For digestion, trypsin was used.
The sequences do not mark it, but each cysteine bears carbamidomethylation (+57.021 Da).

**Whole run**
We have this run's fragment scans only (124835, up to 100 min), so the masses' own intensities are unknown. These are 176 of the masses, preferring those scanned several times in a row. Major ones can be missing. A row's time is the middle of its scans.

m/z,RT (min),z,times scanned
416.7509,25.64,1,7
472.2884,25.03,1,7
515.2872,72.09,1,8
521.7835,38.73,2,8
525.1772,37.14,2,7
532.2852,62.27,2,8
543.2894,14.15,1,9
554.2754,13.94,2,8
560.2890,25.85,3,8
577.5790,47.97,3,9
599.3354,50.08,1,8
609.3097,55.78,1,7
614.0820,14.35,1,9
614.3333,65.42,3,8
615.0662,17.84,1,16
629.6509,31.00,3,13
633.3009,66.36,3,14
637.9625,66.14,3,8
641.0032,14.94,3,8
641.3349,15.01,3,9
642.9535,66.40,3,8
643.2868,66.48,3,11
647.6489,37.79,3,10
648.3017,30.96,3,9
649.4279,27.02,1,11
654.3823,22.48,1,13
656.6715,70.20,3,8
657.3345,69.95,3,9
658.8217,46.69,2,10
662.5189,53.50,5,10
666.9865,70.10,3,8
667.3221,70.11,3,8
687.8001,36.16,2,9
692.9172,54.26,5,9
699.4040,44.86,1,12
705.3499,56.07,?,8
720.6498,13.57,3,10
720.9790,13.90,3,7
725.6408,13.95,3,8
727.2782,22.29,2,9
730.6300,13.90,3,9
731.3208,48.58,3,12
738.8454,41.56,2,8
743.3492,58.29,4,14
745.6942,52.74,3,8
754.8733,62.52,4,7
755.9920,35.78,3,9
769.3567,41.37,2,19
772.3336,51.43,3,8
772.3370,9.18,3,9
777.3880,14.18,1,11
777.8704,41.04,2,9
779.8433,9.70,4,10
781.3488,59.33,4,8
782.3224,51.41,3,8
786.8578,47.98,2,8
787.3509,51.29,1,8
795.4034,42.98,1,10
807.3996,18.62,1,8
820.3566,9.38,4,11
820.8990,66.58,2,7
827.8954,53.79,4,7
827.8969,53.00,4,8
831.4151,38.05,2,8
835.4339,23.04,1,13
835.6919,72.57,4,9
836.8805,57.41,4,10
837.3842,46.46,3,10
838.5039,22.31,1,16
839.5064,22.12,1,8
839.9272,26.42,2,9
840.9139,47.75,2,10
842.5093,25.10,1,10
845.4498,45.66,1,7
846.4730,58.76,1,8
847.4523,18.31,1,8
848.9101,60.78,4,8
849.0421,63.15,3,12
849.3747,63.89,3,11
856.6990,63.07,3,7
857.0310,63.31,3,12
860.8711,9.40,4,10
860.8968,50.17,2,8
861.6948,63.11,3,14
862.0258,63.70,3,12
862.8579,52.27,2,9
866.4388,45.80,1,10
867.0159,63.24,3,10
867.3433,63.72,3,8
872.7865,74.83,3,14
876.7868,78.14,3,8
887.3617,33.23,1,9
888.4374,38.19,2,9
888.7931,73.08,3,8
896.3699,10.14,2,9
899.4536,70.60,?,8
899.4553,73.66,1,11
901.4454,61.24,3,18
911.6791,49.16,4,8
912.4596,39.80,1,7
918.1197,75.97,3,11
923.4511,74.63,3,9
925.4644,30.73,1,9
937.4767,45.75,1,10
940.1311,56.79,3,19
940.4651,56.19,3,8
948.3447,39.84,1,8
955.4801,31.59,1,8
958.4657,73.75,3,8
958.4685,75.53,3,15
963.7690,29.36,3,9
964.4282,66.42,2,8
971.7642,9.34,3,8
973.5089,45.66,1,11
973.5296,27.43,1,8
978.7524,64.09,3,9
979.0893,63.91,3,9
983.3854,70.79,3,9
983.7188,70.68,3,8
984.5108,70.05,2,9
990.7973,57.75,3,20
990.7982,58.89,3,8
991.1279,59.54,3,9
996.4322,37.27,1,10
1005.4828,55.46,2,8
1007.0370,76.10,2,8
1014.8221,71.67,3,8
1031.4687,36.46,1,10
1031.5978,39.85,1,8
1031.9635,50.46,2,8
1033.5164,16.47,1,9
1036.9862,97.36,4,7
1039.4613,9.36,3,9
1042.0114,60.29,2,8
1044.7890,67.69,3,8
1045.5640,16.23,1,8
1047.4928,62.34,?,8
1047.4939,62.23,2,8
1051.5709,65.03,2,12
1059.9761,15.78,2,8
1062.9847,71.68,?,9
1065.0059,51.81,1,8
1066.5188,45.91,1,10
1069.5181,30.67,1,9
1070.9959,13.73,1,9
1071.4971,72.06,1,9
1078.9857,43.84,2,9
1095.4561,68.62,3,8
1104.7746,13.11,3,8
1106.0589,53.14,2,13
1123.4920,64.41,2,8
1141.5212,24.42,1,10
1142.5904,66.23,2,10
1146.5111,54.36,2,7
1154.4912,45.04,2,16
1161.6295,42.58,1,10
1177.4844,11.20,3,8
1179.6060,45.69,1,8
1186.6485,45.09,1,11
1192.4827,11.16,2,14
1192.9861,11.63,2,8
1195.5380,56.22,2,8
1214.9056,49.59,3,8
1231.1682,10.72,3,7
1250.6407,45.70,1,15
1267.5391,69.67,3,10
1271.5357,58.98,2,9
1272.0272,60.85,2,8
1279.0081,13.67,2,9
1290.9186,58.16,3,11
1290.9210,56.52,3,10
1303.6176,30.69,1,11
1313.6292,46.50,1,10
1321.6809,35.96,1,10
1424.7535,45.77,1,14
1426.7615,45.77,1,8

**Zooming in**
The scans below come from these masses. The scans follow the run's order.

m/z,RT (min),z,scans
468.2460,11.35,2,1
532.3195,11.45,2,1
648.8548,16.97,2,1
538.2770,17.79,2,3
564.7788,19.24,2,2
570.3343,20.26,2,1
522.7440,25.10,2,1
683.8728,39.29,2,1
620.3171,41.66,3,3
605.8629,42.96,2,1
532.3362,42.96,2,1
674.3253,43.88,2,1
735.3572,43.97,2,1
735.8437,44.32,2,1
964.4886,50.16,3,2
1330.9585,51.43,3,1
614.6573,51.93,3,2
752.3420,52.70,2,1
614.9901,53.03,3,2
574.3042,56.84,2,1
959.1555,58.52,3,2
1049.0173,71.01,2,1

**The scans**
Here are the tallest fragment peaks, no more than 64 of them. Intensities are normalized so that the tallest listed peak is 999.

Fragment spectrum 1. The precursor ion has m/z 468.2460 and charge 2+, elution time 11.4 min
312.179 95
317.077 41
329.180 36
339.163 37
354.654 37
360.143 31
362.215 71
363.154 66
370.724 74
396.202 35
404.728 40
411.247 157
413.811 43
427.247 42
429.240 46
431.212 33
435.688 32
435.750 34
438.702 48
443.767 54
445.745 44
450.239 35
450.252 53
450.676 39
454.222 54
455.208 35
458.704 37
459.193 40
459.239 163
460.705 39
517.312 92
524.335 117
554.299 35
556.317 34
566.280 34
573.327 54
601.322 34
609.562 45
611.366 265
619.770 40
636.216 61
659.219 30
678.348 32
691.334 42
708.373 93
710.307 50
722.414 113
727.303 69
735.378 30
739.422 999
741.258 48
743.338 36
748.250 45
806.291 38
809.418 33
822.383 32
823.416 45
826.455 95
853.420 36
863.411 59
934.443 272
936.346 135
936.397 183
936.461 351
Sequence: no confident match

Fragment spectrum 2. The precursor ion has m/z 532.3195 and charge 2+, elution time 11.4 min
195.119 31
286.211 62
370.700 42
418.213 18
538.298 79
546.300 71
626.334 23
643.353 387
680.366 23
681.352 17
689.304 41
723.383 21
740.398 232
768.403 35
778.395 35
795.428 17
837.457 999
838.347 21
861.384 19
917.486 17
Sequence: LLPPPKNER [99%]
Peak assignments: 370.70 is y6++, 546.30 is y4, 626.33 is y5-NH3, 643.35 is y5, 723.38 is y6-NH3, 740.40 is y6, 837.46 is y7

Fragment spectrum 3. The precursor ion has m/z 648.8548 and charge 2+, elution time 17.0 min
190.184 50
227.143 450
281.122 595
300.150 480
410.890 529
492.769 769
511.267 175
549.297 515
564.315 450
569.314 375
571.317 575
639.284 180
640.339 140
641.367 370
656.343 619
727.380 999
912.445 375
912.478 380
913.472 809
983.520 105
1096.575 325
Sequence: LSLAGQASTGHVR [99%]
Peak assignments: 569.31 is y5, 640.34 is precursor-NH3++, 641.37 is b7, 656.34 is y6, 727.38 is y7, 912.48 is y9, 983.52 is y10, 1096.58 is y11

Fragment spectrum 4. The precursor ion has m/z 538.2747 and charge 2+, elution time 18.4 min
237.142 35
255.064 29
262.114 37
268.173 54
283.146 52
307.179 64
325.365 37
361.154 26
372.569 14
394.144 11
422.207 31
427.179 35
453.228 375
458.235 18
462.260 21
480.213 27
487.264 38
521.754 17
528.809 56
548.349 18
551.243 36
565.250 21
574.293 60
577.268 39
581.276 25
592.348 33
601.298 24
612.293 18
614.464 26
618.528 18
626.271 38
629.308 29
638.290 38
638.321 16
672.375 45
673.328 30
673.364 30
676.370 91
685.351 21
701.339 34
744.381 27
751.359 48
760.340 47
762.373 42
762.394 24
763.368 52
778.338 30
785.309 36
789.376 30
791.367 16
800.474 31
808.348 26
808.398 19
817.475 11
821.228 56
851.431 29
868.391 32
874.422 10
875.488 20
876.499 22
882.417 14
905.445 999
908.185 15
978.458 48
Sequence: AVPGLSAM(ox)ADK [98%]
Peak assignments: 307.18 is b4-H2O, 453.23 is y9++, 480.21 is y4, 551.24 is y5, 638.29 is y6, 751.36 is y7, 791.37 is y8-NH3, 808.40 is y8, 905.45 is y9

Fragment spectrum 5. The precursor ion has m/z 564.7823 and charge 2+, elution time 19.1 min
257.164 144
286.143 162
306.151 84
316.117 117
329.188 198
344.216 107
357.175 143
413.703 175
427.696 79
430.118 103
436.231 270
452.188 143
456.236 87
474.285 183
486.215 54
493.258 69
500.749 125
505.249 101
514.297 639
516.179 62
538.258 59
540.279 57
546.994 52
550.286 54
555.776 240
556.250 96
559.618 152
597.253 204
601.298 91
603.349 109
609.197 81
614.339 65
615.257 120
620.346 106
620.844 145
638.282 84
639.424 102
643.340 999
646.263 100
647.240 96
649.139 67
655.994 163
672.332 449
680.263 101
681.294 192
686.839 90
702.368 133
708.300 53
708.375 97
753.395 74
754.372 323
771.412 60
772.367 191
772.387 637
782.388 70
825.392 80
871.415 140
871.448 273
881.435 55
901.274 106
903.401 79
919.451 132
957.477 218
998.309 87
Sequence: AGEVQ(deam)EPELR [99%]
Peak assignments: 357.18 is b4, 436.23 is y7++, 486.22 is b5, 500.75 is y8++, 514.30 is y4, 555.78 is precursor-H2O++, 597.25 is b6-H2O, 615.26 is b6, 643.34 is y5, 754.37 is y6-H2O, 772.39 is y6, 871.45 is y7

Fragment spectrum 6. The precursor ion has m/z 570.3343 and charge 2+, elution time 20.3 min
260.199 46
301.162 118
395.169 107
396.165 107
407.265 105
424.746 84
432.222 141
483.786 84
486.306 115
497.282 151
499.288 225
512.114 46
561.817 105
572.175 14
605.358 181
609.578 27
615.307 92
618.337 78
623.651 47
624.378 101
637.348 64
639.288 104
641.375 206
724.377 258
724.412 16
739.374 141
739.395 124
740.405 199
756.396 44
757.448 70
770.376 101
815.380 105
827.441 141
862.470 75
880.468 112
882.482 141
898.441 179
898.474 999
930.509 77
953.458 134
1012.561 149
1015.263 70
Sequence: KLAADHPFLK [99%]
Peak assignments: 260.20 is y2, 395.17 is int(AADH), 407.27 is y3, 432.22 is b8-NH3++, 486.31 is y4-H2O, 497.28 is b9++, 499.29 is b5, 561.82 is precursor-NH3++, 618.34 is b6-H2O, 641.38 is y5, 739.37 is y6-NH3, 756.40 is y6, 827.44 is y7, 862.47 is b8-H2O, 880.47 is b8, 898.47 is y8

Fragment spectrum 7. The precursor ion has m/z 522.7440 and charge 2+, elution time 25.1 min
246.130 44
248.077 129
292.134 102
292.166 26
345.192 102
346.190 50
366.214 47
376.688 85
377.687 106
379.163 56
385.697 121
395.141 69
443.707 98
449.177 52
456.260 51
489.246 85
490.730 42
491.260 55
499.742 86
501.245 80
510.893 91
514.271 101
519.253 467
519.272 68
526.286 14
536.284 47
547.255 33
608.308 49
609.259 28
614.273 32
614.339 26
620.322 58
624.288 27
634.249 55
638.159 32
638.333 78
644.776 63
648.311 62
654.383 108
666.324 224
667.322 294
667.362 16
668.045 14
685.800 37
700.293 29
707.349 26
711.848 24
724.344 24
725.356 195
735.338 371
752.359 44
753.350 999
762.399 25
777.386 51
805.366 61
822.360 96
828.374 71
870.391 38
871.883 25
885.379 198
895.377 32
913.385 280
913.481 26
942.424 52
Sequence: RSTSSFSCL [98%]
Peak assignments: 292.13 is y2, 345.19 is b3, 379.16 is y3, 395.14 is int(FSC), 491.26 is a5, 501.25 is b5-H2O, 519.25 is b5, 648.31 is b6-H2O, 666.32 is b6, 700.29 is y6, 725.36 is a7, 735.34 is b7-H2O, 753.35 is b7, 895.38 is b8-H2O, 913.39 is b8

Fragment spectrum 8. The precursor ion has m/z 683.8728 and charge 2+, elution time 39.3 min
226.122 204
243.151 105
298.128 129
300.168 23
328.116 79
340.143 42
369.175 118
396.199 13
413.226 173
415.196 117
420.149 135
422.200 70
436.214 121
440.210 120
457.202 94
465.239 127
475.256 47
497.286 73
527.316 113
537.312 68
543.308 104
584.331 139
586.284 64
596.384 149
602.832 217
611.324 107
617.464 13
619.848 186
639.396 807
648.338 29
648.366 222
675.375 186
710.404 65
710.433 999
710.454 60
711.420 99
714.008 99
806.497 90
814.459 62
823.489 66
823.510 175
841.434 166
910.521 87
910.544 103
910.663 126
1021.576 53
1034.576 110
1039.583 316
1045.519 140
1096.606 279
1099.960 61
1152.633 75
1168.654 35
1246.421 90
Sequence: AGAAGESLAILTHR [99%]
Peak assignments: 396.20 is y3-NH3, 413.23 is y3, 457.20 is b6, 584.33 is y11++, 611.32 is y12-NH3++, 619.85 is y12++, 639.40 is y5, 648.37 is y13++, 675.38 is precursor-NH3++, 710.43 is y6, 806.50 is y7-NH3, 823.51 is y7, 841.43 is b10, 910.54 is y8, 1021.58 is y9-H2O, 1039.58 is y9, 1096.61 is y10

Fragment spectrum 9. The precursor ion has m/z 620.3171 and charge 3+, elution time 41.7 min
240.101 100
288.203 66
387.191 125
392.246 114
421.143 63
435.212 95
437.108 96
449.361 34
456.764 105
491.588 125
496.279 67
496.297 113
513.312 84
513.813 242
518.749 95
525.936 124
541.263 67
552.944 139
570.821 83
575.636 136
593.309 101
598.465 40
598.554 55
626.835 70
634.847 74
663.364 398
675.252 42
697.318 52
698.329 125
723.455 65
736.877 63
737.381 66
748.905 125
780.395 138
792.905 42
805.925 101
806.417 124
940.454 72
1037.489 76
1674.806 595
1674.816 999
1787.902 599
Sequence: ALN(deam)SM(ox)GQDLERPLELR [90%]
Peak assignments: 288.20 is y2, 387.19 is b4, 392.25 is y6++, 456.76 is y7++, 513.31 is y8++, 570.82 is y9++, 634.85 is y10++, 663.36 is y11++, 736.88 is y12++, 737.38 is y12++ iso1, 780.40 is y13++, 1674.82 is y14, 1787.90 is y15

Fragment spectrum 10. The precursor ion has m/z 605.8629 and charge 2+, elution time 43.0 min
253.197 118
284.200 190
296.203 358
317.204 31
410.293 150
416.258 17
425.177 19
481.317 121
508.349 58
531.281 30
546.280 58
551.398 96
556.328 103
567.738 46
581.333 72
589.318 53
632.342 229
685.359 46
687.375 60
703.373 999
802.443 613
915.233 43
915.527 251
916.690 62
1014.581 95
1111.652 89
Sequence: VPVLVATDVAAR [99%]
Peak assignments: 416.26 is y4, 508.35 is b5, 531.28 is y5, 556.33 is y11++, 632.34 is y6, 685.36 is y7-H2O, 703.37 is y7, 802.44 is y8, 915.53 is y9, 1014.58 is y10, 1111.65 is y11

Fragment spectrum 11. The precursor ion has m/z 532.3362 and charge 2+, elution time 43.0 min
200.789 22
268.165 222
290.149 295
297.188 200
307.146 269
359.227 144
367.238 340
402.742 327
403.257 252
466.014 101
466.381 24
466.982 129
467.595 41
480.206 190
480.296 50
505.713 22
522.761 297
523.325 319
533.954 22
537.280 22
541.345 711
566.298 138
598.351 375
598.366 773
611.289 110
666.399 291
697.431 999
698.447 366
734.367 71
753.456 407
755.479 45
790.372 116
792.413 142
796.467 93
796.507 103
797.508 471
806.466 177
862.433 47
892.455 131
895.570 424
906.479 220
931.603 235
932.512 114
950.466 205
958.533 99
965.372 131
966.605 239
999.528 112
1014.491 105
Sequence: PAVVVGPGVLR [99%]
Peak assignments: 268.17 is b3, 367.24 is b4, 523.33 is b6, 541.35 is y5, 598.37 is y6, 697.43 is y7, 796.51 is y8, 895.57 is y9, 966.61 is y10

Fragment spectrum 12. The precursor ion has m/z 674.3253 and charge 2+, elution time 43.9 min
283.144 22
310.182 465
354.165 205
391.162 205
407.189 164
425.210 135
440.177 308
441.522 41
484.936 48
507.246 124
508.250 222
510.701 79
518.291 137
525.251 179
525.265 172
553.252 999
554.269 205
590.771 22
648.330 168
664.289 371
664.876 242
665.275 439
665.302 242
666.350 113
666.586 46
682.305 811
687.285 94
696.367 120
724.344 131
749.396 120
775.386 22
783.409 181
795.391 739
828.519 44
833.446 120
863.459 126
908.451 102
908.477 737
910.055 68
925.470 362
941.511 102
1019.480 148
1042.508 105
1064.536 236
Sequence: (pyro)-QAQELLQEDYK [99%]
Peak assignments: 283.14 is a3, 310.18 is y2, 407.19 is y3-H2O, 425.21 is y3, 440.18 is b4, 525.27 is a5, 553.25 is b5, 648.33 is b6-H2O, 664.29 is y5-H2O, 665.28 is y5-NH3, 666.35 is b6, 682.31 is y5, 795.39 is y6, 908.48 is y7

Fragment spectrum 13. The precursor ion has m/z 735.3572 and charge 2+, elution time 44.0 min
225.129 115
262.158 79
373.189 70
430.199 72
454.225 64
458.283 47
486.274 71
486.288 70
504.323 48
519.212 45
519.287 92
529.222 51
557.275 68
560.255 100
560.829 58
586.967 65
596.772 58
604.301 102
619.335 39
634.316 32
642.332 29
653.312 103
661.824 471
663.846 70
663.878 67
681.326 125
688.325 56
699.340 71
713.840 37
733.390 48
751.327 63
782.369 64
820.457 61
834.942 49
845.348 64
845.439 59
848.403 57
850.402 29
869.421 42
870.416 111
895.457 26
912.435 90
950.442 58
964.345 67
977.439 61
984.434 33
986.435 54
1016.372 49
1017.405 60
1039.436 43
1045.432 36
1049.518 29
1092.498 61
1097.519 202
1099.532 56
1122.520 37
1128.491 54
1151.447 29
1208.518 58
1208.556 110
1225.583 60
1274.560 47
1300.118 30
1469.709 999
Sequence: FPQLDSTSFANSR [99%]
Peak assignments: 373.19 is b3, 430.20 is y4-NH3, 486.27 is b4, 653.31 is y12-NH3++, 661.82 is y12++, 681.33 is y6, 688.33 is b6, 782.37 is y7, 869.42 is y8, 984.43 is y9, 1097.52 is y10, 1208.56 is b11, 1225.58 is y11, 1469.71 is precursor

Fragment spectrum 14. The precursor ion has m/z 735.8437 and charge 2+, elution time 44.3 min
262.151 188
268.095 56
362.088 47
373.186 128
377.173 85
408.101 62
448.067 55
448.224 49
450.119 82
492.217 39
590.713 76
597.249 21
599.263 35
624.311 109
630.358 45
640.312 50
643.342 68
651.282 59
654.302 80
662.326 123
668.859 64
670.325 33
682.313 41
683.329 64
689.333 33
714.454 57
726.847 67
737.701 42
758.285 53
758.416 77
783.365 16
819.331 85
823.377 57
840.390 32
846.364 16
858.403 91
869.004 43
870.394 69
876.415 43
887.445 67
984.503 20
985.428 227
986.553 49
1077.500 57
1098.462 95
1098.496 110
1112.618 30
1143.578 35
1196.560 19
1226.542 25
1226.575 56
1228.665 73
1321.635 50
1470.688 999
Compared with scan 13, this peptide measures about 0.97 Da heavier. Recurring here: that scan's b3. Shifted by that mass: scan 13's y6 to 682.31, y8 to 870.39, y9 to 985.43, y10 to 1098.50, y11 to 1226.58.
Sequence: FPQLDSTSFAN(deam)SR [99%]
Peak assignments: 262.15 is y2, 373.19 is b3, 377.17 is y3, 448.22 is y4, 670.33 is b6-H2O, 682.31 is y6, 726.85 is precursor-H2O++, 783.37 is y7, 858.40 is b8-H2O, 870.39 is y8, 876.42 is b8, 985.43 is y9, 1077.50 is b10-NH3, 1098.50 is y10, 1226.58 is y11, 1470.69 is precursor

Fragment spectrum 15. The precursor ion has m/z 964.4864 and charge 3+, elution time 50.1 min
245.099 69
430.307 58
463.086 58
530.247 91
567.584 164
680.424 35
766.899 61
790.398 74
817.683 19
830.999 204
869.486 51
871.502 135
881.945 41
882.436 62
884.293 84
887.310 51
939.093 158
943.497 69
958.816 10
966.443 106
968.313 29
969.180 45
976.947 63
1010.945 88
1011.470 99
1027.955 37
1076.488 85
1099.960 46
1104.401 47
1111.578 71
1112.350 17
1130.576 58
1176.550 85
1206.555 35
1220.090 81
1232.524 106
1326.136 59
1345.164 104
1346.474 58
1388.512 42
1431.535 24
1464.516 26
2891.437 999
Sequence: LKPNTPFAATSSM(ox)GLETEEQEPSIIGK [90%]
Peak assignments: 430.31 is y4, 766.90 is b15++, 869.49 is b8, 871.50 is y8, 881.95 is b17++, 882.44 is y16++, 958.82 is precursor-NH3+++, 1111.58 is b11-NH3, 1220.09 is y23++

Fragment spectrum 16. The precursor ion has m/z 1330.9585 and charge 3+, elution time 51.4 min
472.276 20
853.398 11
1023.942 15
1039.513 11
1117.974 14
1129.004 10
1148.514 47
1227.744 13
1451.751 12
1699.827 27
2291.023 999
Sequence: CPEALFQPSFLGMESCGIHETTFNSIMKCDVDIR via the M+1 peak [55%]
Peak assignments: 1148.51 is y19++, 1699.83 is y14, 2291.02 is b20

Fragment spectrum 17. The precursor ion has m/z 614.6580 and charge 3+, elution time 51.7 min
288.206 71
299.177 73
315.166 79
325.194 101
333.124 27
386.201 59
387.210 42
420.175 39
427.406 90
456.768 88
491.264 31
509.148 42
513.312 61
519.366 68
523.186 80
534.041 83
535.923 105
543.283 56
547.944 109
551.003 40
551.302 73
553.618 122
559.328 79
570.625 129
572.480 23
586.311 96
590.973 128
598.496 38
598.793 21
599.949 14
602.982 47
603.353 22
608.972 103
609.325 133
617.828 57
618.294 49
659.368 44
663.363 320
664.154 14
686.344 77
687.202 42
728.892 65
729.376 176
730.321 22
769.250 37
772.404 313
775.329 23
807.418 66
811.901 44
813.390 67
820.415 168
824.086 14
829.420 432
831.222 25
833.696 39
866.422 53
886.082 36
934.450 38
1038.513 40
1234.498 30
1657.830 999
Against scan 9, this peptide measures about 16.98 Da lighter. Shared peaks include scan 9's y2, y7++, y8++ and y11++. Shifted by that mass: scan 9's y14 to 1657.83.
Sequence: ALNSMGQDLERPLELR [90%]
Peak assignments: 288.21 is y2, 299.18 is b3, 315.17 is int(LNS), 333.12 is int(NSM), 386.20 is b4, 456.77 is y7++, 513.31 is y8++, 608.97 is precursor-NH3+++, 663.36 is y11++, 728.89 is y12++, 772.40 is y13++, 820.42 is y14-H2O++, 829.42 is y14++, 1657.83 is y14

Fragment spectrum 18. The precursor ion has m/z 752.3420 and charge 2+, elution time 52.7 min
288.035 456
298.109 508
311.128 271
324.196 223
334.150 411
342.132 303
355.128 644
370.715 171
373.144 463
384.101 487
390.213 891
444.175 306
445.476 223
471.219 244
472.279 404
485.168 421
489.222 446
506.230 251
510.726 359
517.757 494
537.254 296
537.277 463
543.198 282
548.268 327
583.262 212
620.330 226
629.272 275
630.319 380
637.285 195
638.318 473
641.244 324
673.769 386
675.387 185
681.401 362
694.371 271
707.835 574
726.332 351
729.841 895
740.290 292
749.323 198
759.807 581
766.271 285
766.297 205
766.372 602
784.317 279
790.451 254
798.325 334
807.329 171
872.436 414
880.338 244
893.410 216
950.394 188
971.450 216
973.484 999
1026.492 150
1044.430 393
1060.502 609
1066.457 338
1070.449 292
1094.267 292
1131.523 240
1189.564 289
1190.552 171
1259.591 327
Sequence: EDAGASTTSFFWGK [90%]
Peak assignments: 298.11 is b3-H2O, 355.13 is b4-H2O, 390.21 is y3, 444.18 is b5, 537.28 is y4, 630.32 is y12++, 872.44 is y7, 973.48 is y8, 1060.50 is y9, 1259.59 is y12

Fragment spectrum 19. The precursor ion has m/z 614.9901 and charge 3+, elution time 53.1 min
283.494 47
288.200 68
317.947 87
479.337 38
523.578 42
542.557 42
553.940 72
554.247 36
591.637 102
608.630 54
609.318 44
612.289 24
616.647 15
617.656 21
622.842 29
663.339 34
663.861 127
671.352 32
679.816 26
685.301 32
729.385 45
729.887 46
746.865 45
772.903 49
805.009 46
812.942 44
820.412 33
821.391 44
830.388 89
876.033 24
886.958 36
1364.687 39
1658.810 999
Compared with scan 17, the neutral mass is about 1.00 Da heavier. The peaks in common include scan 17's y2. Shifted by that mass, divided by the ion's charge: that scan's y11++ to 663.86, y12++ to 729.39, y13++ to 772.90, y14 to 1658.81.
Sequence: ALNSMGQ(deam)DLERPLELR [70%]
Peak assignments: 288.20 is y2, 609.32 is precursor-NH3+++, 663.86 is y11++, 685.30 is b7-H2O, 729.39 is y12++, 729.89 is y12++ iso1, 772.90 is y13++, 821.39 is y14-NH3++, 1658.81 is y14

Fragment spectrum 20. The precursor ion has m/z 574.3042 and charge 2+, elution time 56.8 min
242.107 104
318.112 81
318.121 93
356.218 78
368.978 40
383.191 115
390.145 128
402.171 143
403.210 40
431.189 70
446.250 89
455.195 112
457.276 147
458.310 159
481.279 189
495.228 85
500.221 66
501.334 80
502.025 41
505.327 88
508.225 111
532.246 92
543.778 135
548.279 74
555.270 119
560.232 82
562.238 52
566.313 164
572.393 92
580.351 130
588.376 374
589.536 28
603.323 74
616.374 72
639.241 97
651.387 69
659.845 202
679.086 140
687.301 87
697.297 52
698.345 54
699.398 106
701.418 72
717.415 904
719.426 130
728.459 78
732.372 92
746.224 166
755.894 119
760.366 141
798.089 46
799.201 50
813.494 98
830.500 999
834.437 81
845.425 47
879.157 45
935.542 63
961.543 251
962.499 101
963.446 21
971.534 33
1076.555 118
Sequence: ADMLESLIQK [99%]
Peak assignments: 318.11 is b3, 431.19 is b4, 481.28 is y8++, 501.33 is y4, 532.25 is a5, 560.23 is b5, 588.38 is y5, 699.40 is y6-H2O, 717.42 is y6, 760.37 is b7, 830.50 is y7, 961.54 is y8, 1076.56 is y9

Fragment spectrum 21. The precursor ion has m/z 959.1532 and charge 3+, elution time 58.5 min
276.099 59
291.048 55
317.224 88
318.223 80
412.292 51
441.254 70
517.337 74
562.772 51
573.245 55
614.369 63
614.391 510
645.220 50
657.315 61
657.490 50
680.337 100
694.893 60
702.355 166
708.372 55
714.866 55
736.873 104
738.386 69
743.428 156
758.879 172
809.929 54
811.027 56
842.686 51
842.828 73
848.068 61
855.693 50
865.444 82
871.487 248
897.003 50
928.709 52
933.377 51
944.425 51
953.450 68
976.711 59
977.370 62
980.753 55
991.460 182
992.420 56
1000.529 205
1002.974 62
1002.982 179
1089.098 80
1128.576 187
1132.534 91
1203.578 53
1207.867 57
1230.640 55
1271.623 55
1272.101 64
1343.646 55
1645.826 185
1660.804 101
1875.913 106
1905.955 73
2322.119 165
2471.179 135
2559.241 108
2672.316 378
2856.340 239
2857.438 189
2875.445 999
Sequence: LKPNTPFAATSSMGLETEEQEPSIIGK [90%]
Peak assignments: 276.10 is int(SMG), 317.22 is y3, 412.29 is y4-H2O, 517.34 is y5, 614.39 is y6, 680.34 is y12++, 702.36 is b14++, 736.87 is y13++, 743.43 is y7, 871.49 is y8, 1000.53 is y9, 1002.98 is b19++, 1203.58 is y23-NH3++, 1230.64 is y11, 1271.62 is b24-NH3++, 1645.83 is b16, 1660.80 is y15, 1875.91 is b18, 2322.12 is y22, 2559.24 is b24, 2672.32 is b25, 2875.45 is precursor

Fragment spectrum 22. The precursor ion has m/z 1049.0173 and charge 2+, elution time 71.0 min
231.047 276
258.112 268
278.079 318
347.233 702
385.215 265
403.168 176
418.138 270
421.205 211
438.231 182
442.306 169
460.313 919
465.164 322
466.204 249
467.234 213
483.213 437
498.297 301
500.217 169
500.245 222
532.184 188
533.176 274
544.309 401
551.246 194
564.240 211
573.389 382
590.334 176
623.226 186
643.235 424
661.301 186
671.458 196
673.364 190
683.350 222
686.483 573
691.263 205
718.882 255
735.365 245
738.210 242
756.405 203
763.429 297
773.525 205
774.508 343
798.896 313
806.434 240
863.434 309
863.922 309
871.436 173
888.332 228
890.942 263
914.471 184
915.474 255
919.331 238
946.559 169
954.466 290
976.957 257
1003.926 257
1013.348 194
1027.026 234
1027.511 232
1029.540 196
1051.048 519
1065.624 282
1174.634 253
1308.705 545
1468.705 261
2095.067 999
Sequence: QEIECQNQ(deam)EYSLLLSIK via the M+1 peak [85%]
Peak assignments: 258.11 is b2, 347.23 is y3, 403.17 is int(IEC), 418.14 is int(ECQ), 442.31 is y4-H2O, 460.31 is y4, 483.21 is b4-NH3, 500.25 is b4, 532.18 is int(ECQN), 573.39 is y5, 643.24 is b5-NH3, 686.48 is y6, 718.88 is y12++, 773.53 is y7, 798.90 is y13++, 863.43 is y14++, 1065.62 is y9, 1308.71 is y11

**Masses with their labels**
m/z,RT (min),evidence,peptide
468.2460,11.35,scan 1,unassigned
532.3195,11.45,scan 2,LLPPPKNER
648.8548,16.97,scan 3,LSLAGQASTGHVR
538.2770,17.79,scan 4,AVPGLSAM(ox)ADK
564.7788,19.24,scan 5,AGEVQ(deam)EPELR
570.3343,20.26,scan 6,KLAADHPFLK
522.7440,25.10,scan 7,RSTSSFSCL
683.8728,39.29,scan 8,AGAAGESLAILTHR
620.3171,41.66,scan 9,ALN(deam)SM(ox)GQDLERPLELR
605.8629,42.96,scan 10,VPVLVATDVAAR
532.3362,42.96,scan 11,PAVVVGPGVLR
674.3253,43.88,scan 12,(pyro)-QAQELLQEDYK
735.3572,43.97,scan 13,FPQLDSTSFANSR
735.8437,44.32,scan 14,FPQLDSTSFAN(deam)SR
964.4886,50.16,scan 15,LKPNTPFAATSSM(ox)GLETEEQEPSIIGK
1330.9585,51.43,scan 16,CPEALFQPSFLGMESCGIHETTFNSIMKCDVDIR via the M+1 peak (uncertain)
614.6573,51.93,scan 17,ALNSMGQDLERPLELR
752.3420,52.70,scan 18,EDAGASTTSFFWGK
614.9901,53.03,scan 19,ALNSMGQ(deam)DLERPLELR (uncertain)
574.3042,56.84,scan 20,ADMLESLIQK
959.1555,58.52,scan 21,LKPNTPFAATSSMGLETEEQEPSIIGK
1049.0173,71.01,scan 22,QEIECQNQ(deam)EYSLLLSIK via the M+1 peak